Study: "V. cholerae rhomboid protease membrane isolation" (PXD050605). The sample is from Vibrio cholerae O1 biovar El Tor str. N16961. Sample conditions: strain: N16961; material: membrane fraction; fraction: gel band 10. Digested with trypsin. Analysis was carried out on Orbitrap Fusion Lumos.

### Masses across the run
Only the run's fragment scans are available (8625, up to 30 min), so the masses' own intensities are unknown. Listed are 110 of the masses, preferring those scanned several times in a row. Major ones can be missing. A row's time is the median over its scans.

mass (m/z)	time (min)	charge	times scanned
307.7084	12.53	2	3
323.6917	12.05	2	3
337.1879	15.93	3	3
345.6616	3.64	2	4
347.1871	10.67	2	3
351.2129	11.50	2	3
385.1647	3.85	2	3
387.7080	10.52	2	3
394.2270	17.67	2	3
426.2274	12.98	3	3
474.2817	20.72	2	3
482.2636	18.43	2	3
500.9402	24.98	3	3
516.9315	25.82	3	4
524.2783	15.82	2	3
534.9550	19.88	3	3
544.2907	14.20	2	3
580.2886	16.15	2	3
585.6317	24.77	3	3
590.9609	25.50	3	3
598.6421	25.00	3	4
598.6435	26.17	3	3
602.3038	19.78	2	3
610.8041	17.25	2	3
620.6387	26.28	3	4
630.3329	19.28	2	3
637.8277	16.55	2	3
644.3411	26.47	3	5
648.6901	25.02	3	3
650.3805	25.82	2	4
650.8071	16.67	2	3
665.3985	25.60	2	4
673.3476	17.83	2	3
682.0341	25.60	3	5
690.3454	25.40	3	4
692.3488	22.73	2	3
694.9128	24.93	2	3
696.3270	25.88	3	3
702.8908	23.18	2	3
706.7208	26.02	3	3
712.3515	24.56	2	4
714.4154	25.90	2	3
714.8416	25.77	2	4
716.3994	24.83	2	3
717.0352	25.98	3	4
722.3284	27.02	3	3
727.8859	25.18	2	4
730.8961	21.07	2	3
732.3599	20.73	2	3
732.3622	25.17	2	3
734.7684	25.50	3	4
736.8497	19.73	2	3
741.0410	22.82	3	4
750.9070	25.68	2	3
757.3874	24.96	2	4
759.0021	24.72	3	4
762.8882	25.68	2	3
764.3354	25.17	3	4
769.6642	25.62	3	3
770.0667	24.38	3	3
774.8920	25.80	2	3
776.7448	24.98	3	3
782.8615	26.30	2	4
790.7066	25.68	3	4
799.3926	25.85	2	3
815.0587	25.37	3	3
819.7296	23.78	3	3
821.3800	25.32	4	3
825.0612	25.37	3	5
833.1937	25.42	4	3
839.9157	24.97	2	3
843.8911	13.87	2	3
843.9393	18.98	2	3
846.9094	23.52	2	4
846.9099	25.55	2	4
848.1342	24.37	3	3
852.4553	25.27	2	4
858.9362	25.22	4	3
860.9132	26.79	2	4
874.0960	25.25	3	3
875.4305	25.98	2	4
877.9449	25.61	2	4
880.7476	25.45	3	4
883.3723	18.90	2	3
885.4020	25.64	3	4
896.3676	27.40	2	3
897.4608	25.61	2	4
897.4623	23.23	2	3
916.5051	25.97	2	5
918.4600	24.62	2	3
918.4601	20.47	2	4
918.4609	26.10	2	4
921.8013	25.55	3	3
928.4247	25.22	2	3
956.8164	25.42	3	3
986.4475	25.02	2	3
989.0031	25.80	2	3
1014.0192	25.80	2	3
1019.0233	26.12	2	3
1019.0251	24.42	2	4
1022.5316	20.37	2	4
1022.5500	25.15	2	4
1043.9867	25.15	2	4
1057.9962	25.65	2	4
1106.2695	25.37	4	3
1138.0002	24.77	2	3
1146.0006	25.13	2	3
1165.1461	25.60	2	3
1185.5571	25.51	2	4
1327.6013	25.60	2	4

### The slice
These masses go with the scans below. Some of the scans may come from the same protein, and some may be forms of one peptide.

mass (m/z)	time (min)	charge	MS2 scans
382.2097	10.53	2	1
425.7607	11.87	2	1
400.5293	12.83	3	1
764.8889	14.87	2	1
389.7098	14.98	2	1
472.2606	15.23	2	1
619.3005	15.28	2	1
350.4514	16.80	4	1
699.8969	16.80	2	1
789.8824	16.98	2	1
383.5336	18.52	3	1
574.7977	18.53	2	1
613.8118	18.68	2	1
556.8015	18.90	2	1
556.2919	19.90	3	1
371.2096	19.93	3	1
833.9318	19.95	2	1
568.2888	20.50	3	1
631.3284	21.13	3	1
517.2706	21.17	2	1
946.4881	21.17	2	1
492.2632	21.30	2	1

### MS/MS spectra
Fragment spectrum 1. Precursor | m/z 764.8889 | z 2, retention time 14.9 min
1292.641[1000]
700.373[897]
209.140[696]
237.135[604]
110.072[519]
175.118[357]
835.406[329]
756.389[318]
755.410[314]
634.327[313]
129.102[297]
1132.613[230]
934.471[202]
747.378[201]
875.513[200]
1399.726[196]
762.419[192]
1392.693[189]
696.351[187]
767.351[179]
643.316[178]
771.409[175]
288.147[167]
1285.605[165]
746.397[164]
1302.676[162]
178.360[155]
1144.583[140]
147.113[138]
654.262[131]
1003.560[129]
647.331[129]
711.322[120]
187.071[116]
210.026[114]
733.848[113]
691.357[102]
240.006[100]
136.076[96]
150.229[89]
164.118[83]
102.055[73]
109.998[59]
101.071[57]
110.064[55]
Putative peptide: HVC(+57.02)EQLKPNFTR (confident)
Protein: Glutathione-regulated potassium-efflux system protein KefB, putative (VC_0992, Q9KTB1)
Assignments: 175.118 = y1; 634.327 = y5; 762.419 = y6; 875.513 = y7; 1003.560 = y8; 1132.613 = y9; 1292.641 = y10; 696.351 = y11(2+); 237.135 = b2; 654.262 = b5; 767.351 = b6; 209.140 = a2; 756.389 = prec-17(2+); 101.071 = Q immonium; 102.055 = E immonium; 110.072 = H immonium

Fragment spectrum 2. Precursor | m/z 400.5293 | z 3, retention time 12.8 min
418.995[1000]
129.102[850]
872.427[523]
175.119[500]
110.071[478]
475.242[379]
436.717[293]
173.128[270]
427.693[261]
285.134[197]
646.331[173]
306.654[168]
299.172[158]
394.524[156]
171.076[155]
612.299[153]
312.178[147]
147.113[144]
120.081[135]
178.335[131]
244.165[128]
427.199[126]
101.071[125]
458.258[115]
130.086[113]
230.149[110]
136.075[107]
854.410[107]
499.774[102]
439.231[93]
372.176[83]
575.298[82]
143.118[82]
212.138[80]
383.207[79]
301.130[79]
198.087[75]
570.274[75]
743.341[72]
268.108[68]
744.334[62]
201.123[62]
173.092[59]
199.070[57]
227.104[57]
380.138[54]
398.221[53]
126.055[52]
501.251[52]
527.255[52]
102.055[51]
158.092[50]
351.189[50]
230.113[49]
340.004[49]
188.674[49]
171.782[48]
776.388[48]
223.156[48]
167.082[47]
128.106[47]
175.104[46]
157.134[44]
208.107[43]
Putative peptide: QSLQMHYHR (confident)
Protein: Putative mannose-1-phosphate guanylyltransferase (rfbA, Q07024)
Assignments: 175.119 = y1; 312.178 = y2; 475.242 = y3; 612.299 = y4; 306.654 = y4(2+); 743.341 = y5; 372.176 = y5(2+); 158.092 = y1-17; 427.693 = y6-17(2+); 527.255 = y8-18(2+); 198.087 = b2-18; 199.070 = b2-17; 439.231 = b4-18; 570.274 = b5-18; 101.071 = a1; 394.524 = prec-18(3+); 110.071 = H immonium; 136.075 = Y immonium

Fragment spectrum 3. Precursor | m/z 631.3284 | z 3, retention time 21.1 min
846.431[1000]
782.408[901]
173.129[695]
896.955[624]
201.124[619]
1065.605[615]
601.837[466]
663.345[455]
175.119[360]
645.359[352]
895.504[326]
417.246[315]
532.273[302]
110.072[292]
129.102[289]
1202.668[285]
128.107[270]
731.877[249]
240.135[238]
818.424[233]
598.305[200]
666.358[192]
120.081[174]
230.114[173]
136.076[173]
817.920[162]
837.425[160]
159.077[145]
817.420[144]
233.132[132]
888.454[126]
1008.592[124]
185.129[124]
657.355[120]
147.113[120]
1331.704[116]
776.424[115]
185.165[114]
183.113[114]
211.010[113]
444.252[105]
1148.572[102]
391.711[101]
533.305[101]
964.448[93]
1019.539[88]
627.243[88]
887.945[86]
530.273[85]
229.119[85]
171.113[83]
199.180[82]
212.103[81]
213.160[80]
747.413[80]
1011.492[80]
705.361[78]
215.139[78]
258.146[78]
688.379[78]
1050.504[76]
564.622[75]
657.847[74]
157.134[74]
Putative peptide: VTGATMEHGLLHIDLER (confident)
Protein: 16 kDa heat shock protein A (VC_0018, Q9KVX0)
Assignments: 175.119 = y1; 417.246 = y3; 532.273 = y4; 645.359 = y5; 391.711 = y6(2+); 895.504 = y7; 1008.592 = y8; 1065.605 = y9; 533.305 = y9(2+); 1202.668 = y10; 601.837 = y10(2+); 1331.704 = y11; 666.358 = y11(2+); 731.877 = y12(2+); 817.920 = y14(2+); 846.431 = y15(2+); 564.622 = y15(3+); 896.955 = y16(2+); 598.305 = y16(3+); 201.124 = b2; 258.146 = b3; 657.355 = y11-18(2+); 657.847 = y11-17(2+); 837.425 = y15-18(2+); 887.945 = y16-18(2+); 183.113 = b2-18; 240.135 = b3-18; 173.129 = a2; 159.077 = int. TG; 171.113 = int. GL; 212.103 = int. TGA-18; 229.119 = int. ID; 230.114 = int. TGA; 110.072 = H immonium; 818.424 = y14(2+)+i; 888.454 = y16-18(2+)+i

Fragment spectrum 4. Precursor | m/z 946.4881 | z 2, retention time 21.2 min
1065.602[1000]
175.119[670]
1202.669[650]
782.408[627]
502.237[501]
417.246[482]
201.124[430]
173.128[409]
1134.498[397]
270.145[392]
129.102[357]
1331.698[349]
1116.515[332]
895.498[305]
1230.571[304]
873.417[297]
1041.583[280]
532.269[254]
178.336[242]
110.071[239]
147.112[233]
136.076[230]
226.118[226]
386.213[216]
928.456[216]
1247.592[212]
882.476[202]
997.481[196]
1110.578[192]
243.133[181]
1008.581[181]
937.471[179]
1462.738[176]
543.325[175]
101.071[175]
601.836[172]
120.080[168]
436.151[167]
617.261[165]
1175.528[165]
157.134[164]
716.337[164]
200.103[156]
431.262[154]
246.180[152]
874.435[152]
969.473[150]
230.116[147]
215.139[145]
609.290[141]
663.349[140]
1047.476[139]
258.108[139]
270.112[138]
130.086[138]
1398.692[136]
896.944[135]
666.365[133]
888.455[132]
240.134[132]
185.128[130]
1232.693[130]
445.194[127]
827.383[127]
Same neutral mass as scan 3, in a different charge state and at about the same time. The peaks in common include scan 3's y7, y8, y9, y10, y10(2+), y11, y11(2+) and y16(2+).
Putative peptide: VTGATMEHGLLHIDLER (confident)
Protein: 16 kDa heat shock protein A (VC_0018, Q9KVX0)
Assignments: 175.119 = y1; 417.246 = y3; 532.269 = y4; 782.408 = y6; 895.498 = y7; 1008.581 = y8; 1065.602 = y9; 1202.669 = y10; 601.836 = y10(2+); 1331.698 = y11; 666.365 = y11(2+); 1462.738 = y12; 896.944 = y16(2+); 201.124 = b2; 827.383 = b8; 997.481 = b10; 1110.578 = b11; 888.455 = y16-17(2+); 240.134 = b3-18; 173.128 = a2; 937.471 = prec-18(2+); 215.139 = int. LE-28; 230.116 = int. TGA; 243.133 = int. LE; 110.071 = H immonium

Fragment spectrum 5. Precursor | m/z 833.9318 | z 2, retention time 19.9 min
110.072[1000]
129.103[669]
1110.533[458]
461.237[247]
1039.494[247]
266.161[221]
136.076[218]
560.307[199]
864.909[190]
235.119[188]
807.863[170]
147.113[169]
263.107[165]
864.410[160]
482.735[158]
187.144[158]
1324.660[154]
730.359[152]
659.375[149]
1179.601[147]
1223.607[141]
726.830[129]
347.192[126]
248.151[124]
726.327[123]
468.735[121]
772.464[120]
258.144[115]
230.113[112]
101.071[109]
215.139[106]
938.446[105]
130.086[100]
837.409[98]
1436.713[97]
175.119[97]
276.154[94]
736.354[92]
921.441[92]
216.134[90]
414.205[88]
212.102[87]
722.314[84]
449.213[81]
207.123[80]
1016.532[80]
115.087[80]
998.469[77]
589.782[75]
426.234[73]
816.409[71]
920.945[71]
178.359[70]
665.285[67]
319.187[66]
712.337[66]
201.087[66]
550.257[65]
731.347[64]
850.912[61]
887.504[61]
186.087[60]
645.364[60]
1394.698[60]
Putative peptide: TLQTIATTTGGHYFR (confident)
Protein: VWFA domain-containing protein (VC_A0172, Q9KMZ4)
Assignments: 175.119 = y1; 736.354 = y6; 938.446 = y8; 1039.494 = y9; 1110.533 = y10; 1223.607 = y11; 1324.660 = y12; 215.139 = b2; 426.234 = b4-18; 187.144 = a2; 101.071 = Q immonium; 110.072 = H immonium; 136.076 = Y immonium
Apparently also in the isolation window: HKAEYTPHVDTGDYIIVVNAEK (3+), giving 147.113 = y1; 266.161 = b2; 276.154 = y2; 347.192 = y3; 461.237 = y4; 560.307 = y5; 659.375 = y6

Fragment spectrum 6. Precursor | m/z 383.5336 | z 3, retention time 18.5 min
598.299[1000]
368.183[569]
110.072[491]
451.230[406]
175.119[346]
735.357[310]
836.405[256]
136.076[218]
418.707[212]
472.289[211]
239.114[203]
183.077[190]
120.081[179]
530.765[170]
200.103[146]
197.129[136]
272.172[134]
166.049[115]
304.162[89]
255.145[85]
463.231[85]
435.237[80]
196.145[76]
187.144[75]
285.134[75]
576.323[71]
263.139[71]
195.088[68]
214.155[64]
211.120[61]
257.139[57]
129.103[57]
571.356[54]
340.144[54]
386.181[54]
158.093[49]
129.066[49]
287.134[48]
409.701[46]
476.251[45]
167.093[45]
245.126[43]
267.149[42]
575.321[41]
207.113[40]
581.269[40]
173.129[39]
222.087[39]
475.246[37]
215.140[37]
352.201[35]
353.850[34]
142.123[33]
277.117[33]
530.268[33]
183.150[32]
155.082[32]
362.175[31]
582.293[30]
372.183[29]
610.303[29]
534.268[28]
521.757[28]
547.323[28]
Putative peptide: AQITHFFER (confident)
Protein: Inorganic pyrophosphatase (ppa, Q9KP34)
Assignments: 175.119 = y1; 304.162 = y2; 451.230 = y3; 598.299 = y4; 735.357 = y5; 368.183 = y5(2+); 836.405 = y6; 418.707 = y6(2+); 475.246 = y7(2+); 200.103 = b2; 158.093 = y1-17; 287.134 = y2-17; 581.269 = y4-17; 409.701 = y6-18(2+); 530.268 = y8-18(2+); 530.765 = y8-17(2+); 183.077 = b2-17; 534.268 = b5-17; 267.149 = b5-18(2+); 187.144 = int. IT-28; 197.129 = int. IT-18; 211.120 = int. TH-28; 215.140 = int. IT; 239.114 = int. TH; 257.139 = int. HF-28; 277.117 = int. FE; 285.134 = int. HF; 352.201 = int. ITH; 386.181 = int. THF; 110.072 = H immonium; 120.081 = F immonium
Apparently also in the isolation window: KFEAVVSIPR (3+), giving 272.172 = y2; 472.289 = y4; 476.251 = b4; 571.356 = y5; 575.321 = b5

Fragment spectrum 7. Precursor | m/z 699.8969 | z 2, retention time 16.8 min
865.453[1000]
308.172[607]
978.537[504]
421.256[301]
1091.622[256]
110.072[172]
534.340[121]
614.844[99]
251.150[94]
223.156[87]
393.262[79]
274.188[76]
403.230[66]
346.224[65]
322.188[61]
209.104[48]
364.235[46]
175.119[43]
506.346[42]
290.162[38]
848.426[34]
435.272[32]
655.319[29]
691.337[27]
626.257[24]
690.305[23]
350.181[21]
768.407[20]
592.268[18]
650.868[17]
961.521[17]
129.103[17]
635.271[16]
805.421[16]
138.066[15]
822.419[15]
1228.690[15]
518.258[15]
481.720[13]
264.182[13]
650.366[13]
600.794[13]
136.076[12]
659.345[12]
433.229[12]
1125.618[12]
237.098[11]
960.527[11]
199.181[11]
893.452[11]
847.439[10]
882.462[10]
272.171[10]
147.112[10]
Putative peptide: VAHIIPLHDEVR (confident)
Protein: NADH dehydrogenase subunit II-related protein (VC_0023, Q9KVW5)
Assignments: 175.119 = y1; 274.188 = y2; 403.230 = y3; 518.258 = y4; 655.319 = y5; 768.407 = y6; 865.453 = y7; 433.229 = y7(2+); 978.537 = y8; 1091.622 = y9; 1228.690 = y10; 614.844 = y10(2+); 650.366 = y11(2+); 308.172 = b3; 421.256 = b4; 534.340 = b5; 847.439 = y7-18; 848.426 = y7-17; 960.527 = y8-18; 290.162 = b3-18; 393.262 = a4; 506.346 = a5; 209.104 = int. AH; 223.156 = int. HI-28; 251.150 = int. HI; 322.188 = int. AHI; 364.235 = int. HII; 435.272 = int. AHII; 691.337 = int. PLHDEV; 110.072 = H immonium; 650.868 = y11(2+)+i

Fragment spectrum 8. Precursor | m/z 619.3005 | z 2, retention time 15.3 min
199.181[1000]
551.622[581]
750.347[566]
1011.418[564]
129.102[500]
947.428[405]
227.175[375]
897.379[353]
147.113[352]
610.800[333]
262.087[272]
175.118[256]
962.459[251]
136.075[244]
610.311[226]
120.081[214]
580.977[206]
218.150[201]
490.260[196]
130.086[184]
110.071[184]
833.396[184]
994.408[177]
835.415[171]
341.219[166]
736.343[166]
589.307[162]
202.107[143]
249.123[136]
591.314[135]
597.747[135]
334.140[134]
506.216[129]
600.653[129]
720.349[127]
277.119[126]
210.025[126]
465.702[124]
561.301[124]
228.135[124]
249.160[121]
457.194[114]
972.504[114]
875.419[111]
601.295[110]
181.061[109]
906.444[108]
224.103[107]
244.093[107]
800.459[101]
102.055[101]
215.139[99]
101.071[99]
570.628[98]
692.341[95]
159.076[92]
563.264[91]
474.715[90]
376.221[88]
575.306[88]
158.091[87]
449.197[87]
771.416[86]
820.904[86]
Putative peptide: LLNM(+15.99)MENSAAK (confident)
Protein: 16 kDa heat shock protein A (VC_0018, Q9KVX0)
Assignments: 147.113 = y1; 218.150 = y2; 376.221 = y4; 490.260 = y5; 750.347 = y7; 897.379 = y8; 449.197 = y8(2+); 1011.418 = y9; 506.216 = y9(2+); 227.175 = b2; 341.219 = b3; 129.102 = y1-18; 130.086 = y1-17; 947.428 = y9-64; 994.408 = y9-17; 199.181 = a2; 102.055 = E immonium

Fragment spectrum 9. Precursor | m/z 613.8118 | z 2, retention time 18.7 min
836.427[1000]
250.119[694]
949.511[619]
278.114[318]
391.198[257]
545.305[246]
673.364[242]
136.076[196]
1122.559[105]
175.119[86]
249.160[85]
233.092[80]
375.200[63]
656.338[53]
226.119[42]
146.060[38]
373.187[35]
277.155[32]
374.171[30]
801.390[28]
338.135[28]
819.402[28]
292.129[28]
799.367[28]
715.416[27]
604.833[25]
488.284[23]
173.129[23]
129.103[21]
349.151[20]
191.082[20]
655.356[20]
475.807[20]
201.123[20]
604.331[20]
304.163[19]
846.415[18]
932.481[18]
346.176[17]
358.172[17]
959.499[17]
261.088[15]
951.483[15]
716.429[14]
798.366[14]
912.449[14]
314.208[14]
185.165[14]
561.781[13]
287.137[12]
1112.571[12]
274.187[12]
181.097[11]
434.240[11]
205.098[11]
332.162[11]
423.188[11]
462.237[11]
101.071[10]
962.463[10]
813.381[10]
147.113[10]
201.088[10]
Putative peptide: NYIYQGIAER (confident)
Protein: 16 kDa heat shock protein A (VC_0018, Q9KVX0)
Assignments: 175.119 = y1; 304.163 = y2; 375.200 = y3; 488.284 = y4; 545.305 = y5; 673.364 = y6; 836.427 = y7; 949.511 = y8; 1112.571 = y9; 278.114 = b2; 391.198 = b3; 287.137 = y2-17; 358.172 = y3-17; 655.356 = y6-18; 656.338 = y6-17; 819.402 = y7-17; 932.481 = y8-17; 261.088 = b2-17; 373.187 = b3-18; 374.171 = b3-17; 250.119 = a2; 201.088 = int. AE; 249.160 = int. YI-28; 277.155 = int. YI; 292.129 = int. YQ; 349.151 = int. YQG; 462.237 = int. IYQG; 101.071 = Q immonium; 136.076 = Y immonium

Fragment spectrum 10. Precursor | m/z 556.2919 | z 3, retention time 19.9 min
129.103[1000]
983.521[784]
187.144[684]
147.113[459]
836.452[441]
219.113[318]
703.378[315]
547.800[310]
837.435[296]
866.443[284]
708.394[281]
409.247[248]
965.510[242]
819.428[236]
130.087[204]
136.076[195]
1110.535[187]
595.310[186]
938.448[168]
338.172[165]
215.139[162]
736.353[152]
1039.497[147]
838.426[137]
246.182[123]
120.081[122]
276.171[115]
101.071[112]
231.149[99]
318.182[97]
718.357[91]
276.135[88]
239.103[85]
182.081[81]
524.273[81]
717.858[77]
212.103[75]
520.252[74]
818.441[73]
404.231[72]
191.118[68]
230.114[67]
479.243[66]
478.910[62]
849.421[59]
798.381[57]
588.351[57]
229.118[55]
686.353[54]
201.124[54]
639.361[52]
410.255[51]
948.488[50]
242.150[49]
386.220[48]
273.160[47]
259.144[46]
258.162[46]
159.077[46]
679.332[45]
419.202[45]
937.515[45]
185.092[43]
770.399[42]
The same neutral mass as scan 5, in a different charge state and at about the same time. The peaks in common include that scan's b2, y6, y8, y9 and y10.
Putative peptide: TLQTIATTTGGHYFR (confident)
Protein: VWFA domain-containing protein (VC_A0172, Q9KMZ4)
Assignments: 679.332 = y5; 736.353 = y6; 419.202 = y7(2+); 938.448 = y8; 1039.497 = y9; 520.252 = y9(2+); 1110.535 = y10; 215.139 = b2; 717.858 = y13-18(2+); 718.357 = y13-17(2+); 187.144 = a2; 101.071 = Q immonium; 120.081 = F immonium; 136.076 = Y immonium
Apparently also in the isolation window: KFQLADYVK (2+), giving 147.113 = y1; 246.182 = y2; 276.171 = b2; 404.231 = b3; 409.247 = y3; 524.273 = y4; 588.351 = b5; 595.310 = y5; 703.378 = b6; 708.394 = y6; 836.452 = y7; 866.443 = b7; 965.510 = b8; 983.521 = y8

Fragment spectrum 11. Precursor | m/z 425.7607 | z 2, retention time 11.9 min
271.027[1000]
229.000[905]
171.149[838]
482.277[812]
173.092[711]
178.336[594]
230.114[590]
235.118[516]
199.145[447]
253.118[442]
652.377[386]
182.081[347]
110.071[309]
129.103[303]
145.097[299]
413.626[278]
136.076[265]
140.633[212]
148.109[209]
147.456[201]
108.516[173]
Putative peptide: VVAVPHTK (probable)
Protein: Inorganic pyrophosphatase (ppa, Q9KP34)
Assignments: 482.277 = y4; 652.377 = y6; 199.145 = b2; 129.103 = y1-18; 171.149 = a2; 110.071 = H immonium

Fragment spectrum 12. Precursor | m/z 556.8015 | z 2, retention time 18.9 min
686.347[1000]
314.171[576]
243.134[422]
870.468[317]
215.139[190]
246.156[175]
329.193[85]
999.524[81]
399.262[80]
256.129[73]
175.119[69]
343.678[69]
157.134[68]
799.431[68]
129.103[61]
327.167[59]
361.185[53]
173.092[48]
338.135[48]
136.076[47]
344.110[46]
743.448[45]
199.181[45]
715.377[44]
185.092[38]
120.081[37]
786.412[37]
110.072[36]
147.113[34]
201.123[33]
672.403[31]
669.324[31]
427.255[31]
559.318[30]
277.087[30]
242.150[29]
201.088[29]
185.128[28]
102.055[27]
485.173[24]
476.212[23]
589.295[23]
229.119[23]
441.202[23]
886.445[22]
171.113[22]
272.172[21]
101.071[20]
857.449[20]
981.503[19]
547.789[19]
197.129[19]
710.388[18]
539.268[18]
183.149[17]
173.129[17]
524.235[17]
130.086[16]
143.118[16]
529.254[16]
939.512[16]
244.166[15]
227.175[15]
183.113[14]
Putative peptide: IEAIPLDDAR (confident)
Protein: DNA polymerase III subunit alpha (dnaE, P52022)
Assignments: 175.119 = y1; 246.156 = y2; 361.185 = y3; 476.212 = y4; 589.295 = y5; 686.347 = y6; 343.678 = y6(2+); 799.431 = y7; 870.468 = y8; 243.134 = b2; 314.171 = b3; 427.255 = b4; 669.324 = y6-17; 981.503 = y9-18; 215.139 = a2; 399.262 = a4; 157.134 = int. AI-28; 173.092 = int. EA-28; 185.128 = int. AI; 201.088 = int. EA; 201.123 = int. LD-28; 229.119 = int. LD; 102.055 = E immonium

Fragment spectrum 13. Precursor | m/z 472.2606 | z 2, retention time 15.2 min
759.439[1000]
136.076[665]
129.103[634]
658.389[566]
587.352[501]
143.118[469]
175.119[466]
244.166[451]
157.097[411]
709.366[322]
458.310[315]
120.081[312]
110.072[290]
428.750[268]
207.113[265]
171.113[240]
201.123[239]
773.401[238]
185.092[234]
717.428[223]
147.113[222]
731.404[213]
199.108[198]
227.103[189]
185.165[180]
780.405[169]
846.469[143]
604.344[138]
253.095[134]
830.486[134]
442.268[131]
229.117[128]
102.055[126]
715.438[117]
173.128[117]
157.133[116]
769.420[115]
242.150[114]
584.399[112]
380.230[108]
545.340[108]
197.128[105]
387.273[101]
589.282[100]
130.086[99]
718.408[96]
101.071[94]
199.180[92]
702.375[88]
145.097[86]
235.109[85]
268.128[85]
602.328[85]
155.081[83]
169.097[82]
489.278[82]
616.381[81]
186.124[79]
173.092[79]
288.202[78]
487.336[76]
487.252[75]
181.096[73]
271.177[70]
Putative peptide: SPTAEAVLR (probable)
Protein: protein-tyrosine-phosphatase (VC_1041, Q9KT64)
Assignments: 175.119 = y1; 288.202 = y2; 387.273 = y3; 458.310 = y4; 587.352 = y5; 658.389 = y6; 759.439 = y7; 428.750 = y8(2+); 185.092 = b2; 271.177 = y2-17; 268.128 = b3-18; 157.097 = a2; 102.055 = E immonium

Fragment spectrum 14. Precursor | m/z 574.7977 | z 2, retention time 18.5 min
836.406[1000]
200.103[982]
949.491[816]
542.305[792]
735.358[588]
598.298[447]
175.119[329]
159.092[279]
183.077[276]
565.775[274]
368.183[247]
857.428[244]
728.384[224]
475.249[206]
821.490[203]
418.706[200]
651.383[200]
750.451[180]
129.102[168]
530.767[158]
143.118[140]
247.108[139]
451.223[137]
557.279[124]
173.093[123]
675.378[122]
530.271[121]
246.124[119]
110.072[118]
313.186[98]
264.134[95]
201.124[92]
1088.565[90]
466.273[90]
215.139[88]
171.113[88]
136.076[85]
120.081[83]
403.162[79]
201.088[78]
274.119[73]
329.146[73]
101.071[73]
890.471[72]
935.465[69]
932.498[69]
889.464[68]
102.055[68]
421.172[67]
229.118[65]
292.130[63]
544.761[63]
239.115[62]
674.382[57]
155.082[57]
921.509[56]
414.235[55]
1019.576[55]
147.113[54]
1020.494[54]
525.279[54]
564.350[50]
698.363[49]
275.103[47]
Same neutral mass as scan 6, in a different charge state and at about the same time. Recurring here: that scan's b2, y1, y4, y5, y5(2+), y6, y6(2+) and y7(2+).
Putative peptide: AQITHFFER (confident)
Protein: Inorganic pyrophosphatase (ppa, Q9KP34)
Assignments: 175.119 = y1; 598.298 = y4; 735.358 = y5; 368.183 = y5(2+); 836.406 = y6; 418.706 = y6(2+); 949.491 = y7; 475.249 = y7(2+); 200.103 = b2; 313.186 = b3; 414.235 = b4; 698.363 = b6; 530.271 = y8-18(2+); 530.767 = y8-17(2+); 183.077 = b2-17; 215.139 = int. IT; 239.115 = int. TH; 101.071 = Q immonium; 102.055 = E immonium; 110.072 = H immonium; 120.081 = F immonium

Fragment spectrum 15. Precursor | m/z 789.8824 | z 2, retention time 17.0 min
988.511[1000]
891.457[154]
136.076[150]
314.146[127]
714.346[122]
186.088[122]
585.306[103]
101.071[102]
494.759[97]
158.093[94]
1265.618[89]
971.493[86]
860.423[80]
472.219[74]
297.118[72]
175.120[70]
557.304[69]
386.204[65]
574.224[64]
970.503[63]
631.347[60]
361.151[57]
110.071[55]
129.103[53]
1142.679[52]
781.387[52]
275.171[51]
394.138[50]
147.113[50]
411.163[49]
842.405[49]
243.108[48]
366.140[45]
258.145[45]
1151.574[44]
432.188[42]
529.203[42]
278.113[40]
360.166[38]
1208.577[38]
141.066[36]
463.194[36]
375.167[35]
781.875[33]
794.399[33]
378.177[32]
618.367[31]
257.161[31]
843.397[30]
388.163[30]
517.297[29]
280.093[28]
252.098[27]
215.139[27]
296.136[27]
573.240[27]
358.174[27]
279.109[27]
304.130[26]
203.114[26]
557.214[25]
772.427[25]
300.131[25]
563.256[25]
Putative peptide: NAQGGYPPYNIEQK (confident)
Protein: 16 kDa heat shock protein A (VC_0018, Q9KVX0)
Assignments: 147.113 = y1; 275.171 = y2; 517.297 = y4; 631.347 = y5; 794.399 = y6; 891.457 = y7; 988.511 = y8; 494.759 = y8(2+); 1151.574 = y9; 1265.618 = y11; 186.088 = b2; 314.146 = b3; 129.103 = y1-18; 257.161 = y2-18; 258.145 = y2-17; 386.204 = y3-18; 970.503 = y8-18; 971.493 = y8-17; 296.136 = b3-18; 297.118 = b3-17; 411.163 = b5-17; 573.240 = b6-18; 574.224 = b6-17; 158.093 = a2; 243.108 = int. QGG; 278.113 = int. YN; 358.174 = int. YPP; 375.167 = int. PYN; 472.219 = int. PPYN; 585.306 = int. PPYNI; 714.346 = int. PPYNIE; 101.071 = Q immonium; 136.076 = Y immonium

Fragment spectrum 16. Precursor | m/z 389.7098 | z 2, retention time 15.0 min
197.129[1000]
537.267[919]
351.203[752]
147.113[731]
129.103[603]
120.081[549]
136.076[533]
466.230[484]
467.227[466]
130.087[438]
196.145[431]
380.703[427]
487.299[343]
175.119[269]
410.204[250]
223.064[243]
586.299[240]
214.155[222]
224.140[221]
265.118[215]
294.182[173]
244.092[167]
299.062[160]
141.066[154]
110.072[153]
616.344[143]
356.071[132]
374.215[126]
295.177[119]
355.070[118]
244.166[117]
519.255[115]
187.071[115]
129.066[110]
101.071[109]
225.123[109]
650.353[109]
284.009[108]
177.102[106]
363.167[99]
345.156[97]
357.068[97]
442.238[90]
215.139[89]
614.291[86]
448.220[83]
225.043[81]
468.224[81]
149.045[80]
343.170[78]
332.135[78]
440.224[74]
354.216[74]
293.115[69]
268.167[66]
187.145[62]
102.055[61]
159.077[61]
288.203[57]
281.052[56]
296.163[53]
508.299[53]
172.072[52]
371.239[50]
Putative peptide: QLADGFK (confident)
Protein: Glutamate-1-semialdehyde 2,1-aminomutase (hemL, Q9KU97)
Assignments: 147.113 = y1; 294.182 = y2; 351.203 = y3; 466.230 = y4; 537.267 = y5; 650.353 = y6; 129.103 = y1-18; 130.087 = y1-17; 448.220 = y4-18; 519.255 = y5-18; 224.140 = b2-18; 225.123 = b2-17; 295.177 = b3-18; 296.163 = b3-17; 410.204 = b4-18; 467.227 = b5-18; 614.291 = b6-18; 101.071 = a1; 214.155 = a2; 380.703 = prec-18(2+); 159.077 = int. AD-28; 187.071 = int. AD; 244.092 = int. ADG; 120.081 = F immonium

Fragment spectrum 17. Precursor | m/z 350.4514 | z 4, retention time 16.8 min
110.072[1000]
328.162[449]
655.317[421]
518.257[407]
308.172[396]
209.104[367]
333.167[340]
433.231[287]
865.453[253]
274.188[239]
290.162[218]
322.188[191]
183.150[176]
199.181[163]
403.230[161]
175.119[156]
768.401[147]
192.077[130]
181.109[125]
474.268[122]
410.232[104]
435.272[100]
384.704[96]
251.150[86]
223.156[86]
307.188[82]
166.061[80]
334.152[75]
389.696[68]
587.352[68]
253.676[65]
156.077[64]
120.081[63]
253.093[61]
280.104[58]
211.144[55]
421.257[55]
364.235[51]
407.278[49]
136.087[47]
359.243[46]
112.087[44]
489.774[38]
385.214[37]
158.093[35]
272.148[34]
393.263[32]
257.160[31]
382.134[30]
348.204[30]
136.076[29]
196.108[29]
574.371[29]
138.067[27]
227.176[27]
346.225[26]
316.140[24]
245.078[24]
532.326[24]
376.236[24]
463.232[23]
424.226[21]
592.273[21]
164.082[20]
Same neutral mass as scan 7, at another charge and at about the same time. The peaks in common include that scan's y1, y2, y3, y4, y5, y6, y7 and y7(2+).
Putative peptide: VAHIIPLHDEVR (confident)
Protein: NADH dehydrogenase subunit II-related protein (VC_0023, Q9KVW5)
Assignments: 175.119 = y1; 274.188 = y2; 403.230 = y3; 518.257 = y4; 655.317 = y5; 328.162 = y5(2+); 768.401 = y6; 384.704 = y6(2+); 865.453 = y7; 433.231 = y7(2+); 489.774 = y8(2+); 410.232 = y10(3+); 308.172 = b3; 421.257 = b4; 158.093 = y1-17; 257.160 = y2-17; 424.226 = y7-18(2+); 290.162 = b3-18; 393.263 = a4; 181.109 = int. AH-28; 183.150 = int. IP-28; 199.181 = int. II-28; 209.104 = int. AH; 211.144 = int. IP; 223.156 = int. HI-28; 227.176 = int. II; 245.078 = int. DE; 251.150 = int. HI; 253.093 = int. HD; 322.188 = int. AHI; 348.204 = int. PLH; 364.235 = int. HII; 382.134 = int. HDE; 435.272 = int. AHII; 463.232 = int. PLHD; 592.273 = int. PLHDE; 110.072 = H immonium; 112.087 = R-17 immonium

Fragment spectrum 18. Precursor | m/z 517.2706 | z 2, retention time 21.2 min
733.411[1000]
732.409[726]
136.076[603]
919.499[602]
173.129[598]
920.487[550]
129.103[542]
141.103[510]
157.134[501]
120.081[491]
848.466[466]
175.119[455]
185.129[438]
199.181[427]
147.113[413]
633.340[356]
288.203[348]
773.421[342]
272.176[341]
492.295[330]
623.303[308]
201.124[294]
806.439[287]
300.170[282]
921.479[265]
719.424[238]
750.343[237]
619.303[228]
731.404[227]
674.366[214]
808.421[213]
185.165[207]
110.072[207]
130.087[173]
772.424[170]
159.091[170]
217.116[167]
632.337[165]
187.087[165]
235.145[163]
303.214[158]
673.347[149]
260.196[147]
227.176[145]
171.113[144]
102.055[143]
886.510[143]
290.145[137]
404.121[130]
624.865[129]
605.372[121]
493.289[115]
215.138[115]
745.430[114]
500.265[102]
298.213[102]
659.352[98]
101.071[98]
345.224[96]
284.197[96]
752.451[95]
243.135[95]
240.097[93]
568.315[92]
Putative peptide: IGLMTLDDR (likely)
Protein: DNA polymerase III subunit alpha (dnaE, P52022), if the peptide is right
Assignments: 175.119 = y1; 290.145 = y2; 619.303 = y5; 750.343 = y6; 171.113 = b2; 284.197 = b3

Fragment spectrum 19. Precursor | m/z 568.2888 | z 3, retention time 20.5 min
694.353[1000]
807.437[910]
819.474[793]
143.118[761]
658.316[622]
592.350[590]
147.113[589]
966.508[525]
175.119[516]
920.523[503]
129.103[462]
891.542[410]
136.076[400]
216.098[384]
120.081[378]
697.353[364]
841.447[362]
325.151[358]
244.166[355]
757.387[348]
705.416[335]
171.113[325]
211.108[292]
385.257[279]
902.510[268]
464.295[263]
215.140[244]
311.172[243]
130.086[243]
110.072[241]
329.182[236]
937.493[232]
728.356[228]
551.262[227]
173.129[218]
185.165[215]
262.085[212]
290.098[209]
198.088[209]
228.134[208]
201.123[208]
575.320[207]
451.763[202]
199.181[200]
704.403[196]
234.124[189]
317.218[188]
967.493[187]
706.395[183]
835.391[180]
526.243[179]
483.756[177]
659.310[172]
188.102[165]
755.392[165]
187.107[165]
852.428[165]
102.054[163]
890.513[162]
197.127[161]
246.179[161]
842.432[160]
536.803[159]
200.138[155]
Putative peptide: SSDVM(+15.99)AGLQYHLPIR (possible)
Protein: Uncharacterized protein (VC_0381, Q9KUX7), if the peptide is right
Assignments: 175.119 = y1; 385.257 = y3; 290.098 = b3; 110.072 = H immonium; 136.076 = Y immonium
Apparently also in the isolation window: NTLLGEYAVR (2+), giving 216.098 = b2; 329.182 = b3; 694.353 = y6; 807.437 = y7; 920.523 = y8

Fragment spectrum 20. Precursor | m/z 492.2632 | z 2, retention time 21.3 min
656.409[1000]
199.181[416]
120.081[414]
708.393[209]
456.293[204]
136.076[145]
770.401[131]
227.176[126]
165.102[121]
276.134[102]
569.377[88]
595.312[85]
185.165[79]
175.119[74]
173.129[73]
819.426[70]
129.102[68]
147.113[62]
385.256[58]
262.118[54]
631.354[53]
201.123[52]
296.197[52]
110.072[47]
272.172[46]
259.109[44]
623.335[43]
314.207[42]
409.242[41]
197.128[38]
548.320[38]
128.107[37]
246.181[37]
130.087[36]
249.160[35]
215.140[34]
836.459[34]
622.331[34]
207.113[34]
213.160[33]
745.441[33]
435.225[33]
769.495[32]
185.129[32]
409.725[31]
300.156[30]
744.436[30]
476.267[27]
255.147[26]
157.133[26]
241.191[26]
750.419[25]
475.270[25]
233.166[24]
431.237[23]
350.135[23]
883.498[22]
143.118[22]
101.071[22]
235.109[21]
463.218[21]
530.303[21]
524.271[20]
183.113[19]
Putative peptide: FQLADYVK (confident)
Protein: 16 kDa heat shock protein A (VC_0018, Q9KVX0)
Assignments: 147.113 = y1; 246.181 = y2; 409.242 = y3; 524.271 = y4; 595.312 = y5; 708.393 = y6; 836.459 = y7; 276.134 = b2; 129.102 = y1-18; 130.087 = y1-17; 819.426 = y7-17; 409.725 = y7-18(2+); 259.109 = b2-17; 300.156 = int. LAD; 350.135 = int. ADY; 463.218 = int. LADY; 101.071 = Q immonium; 120.081 = F immonium; 136.076 = Y immonium

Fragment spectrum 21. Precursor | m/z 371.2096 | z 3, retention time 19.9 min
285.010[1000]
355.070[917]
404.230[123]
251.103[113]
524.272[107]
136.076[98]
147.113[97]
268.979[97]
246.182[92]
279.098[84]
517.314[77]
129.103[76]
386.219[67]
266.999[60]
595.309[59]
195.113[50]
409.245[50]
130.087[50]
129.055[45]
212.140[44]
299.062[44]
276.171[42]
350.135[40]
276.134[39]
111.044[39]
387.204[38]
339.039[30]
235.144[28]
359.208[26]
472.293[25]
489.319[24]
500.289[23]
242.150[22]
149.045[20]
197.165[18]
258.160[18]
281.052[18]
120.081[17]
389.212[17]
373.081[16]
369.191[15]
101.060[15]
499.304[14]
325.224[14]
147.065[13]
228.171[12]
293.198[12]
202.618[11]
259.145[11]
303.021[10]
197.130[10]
Relative to scan 20, the neutral mass is about 128.10 Da heavier. Shared peaks include that scan's y1, y2, y3, y4 and y5. Moved by the same mass: that scan's b2 to 404.230 (b3 here).
Putative peptide: KFQLADYVK (confident)
Protein: 16 kDa heat shock protein A (VC_0018, Q9KVX0)
Assignments: 147.113 = y1; 246.182 = y2; 409.245 = y3; 524.272 = y4; 595.309 = y5; 276.171 = b2; 404.230 = b3; 202.618 = b3(2+); 517.314 = b4; 129.103 = y1-18; 130.087 = y1-17; 228.171 = y2-18; 258.160 = b2-18; 259.145 = b2-17; 386.219 = b3-18; 387.204 = b3-17; 499.304 = b4-18; 500.289 = b4-17; 489.319 = a4; 350.135 = int. ADY; 120.081 = F immonium; 136.076 = Y immonium

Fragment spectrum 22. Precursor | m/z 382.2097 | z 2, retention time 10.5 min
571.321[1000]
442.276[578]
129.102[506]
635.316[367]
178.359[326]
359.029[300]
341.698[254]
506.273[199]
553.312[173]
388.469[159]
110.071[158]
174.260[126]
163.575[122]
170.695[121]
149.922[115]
Putative peptide: SLGYAPR (possible)
Protein: MSHA biogenesis protein MshQ (EYB64_15725, A0A7Z7YA06), if the peptide is right
Assignments: 506.273 = y4

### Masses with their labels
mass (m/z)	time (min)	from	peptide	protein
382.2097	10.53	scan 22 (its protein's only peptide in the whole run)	SLGYAPR (uncertain)	MSHA biogenesis protein MshQ (A0A7Z7YA06), if the peptide is right (rests on one peptide)
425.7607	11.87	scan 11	VVAVPHTK	ppa
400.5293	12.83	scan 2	QSLQMHYHR	rfbA
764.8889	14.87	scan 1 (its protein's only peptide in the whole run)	HVC(+57.02)EQLKPNFTR	Glutathione-regulated potassium-efflux system protein KefB, putative (Q9KTB1) (rests on one peptide)
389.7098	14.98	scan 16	QLADGFK	hemL
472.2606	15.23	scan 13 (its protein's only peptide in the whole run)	SPTAEAVLR	protein-tyrosine-phosphatase (Q9KT64) (rests on one peptide)
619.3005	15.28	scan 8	LLNM(+15.99)MENSAAK	16 kDa heat shock protein A (Q9KVX0)
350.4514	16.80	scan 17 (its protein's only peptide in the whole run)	VAHIIPLHDEVR	NADH dehydrogenase subunit II-related protein (Q9KVW5) (rests on one peptide)
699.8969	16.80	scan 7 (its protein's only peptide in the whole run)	VAHIIPLHDEVR	NADH dehydrogenase subunit II-related protein (Q9KVW5) (rests on one peptide)
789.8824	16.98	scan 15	NAQGGYPPYNIEQK	16 kDa heat shock protein A (Q9KVX0)
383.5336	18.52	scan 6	AQITHFFER	ppa
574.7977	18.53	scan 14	AQITHFFER	ppa
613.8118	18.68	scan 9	NYIYQGIAER	16 kDa heat shock protein A (Q9KVX0)
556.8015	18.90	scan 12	IEAIPLDDAR	dnaE
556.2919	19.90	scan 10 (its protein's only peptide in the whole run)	TLQTIATTTGGHYFR	VWFA domain-containing protein (Q9KMZ4) (rests on one peptide)
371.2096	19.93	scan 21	KFQLADYVK	16 kDa heat shock protein A (Q9KVX0)
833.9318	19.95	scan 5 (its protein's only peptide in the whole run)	TLQTIATTTGGHYFR	VWFA domain-containing protein (Q9KMZ4) (rests on one peptide)
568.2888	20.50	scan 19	SSDVM(+15.99)AGLQYHLPIR (only a guess)	Uncharacterized protein (Q9KUX7), if the peptide is right
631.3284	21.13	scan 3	VTGATMEHGLLHIDLER	16 kDa heat shock protein A (Q9KVX0)
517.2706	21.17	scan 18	IGLMTLDDR (uncertain)	dnaE, if the peptide is right
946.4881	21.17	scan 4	VTGATMEHGLLHIDLER	16 kDa heat shock protein A (Q9KVX0)
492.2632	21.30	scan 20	FQLADYVK	16 kDa heat shock protein A (Q9KVX0)

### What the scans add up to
- Scans 3, 4, 8, 9, 15, 20 and 21: 6 peptides of 16 kDa heat shock protein A (VC_0018, Q9KVX0). These scans cover residues 19-43, 84-93 and 98-123 of its 145 residues.
- Scans 6, 11 and 14: 2 peptides of Inorganic pyrophosphatase (ppa, Q9KP34). These scans cover residues 106-113 and 133-141 of its 176 residues.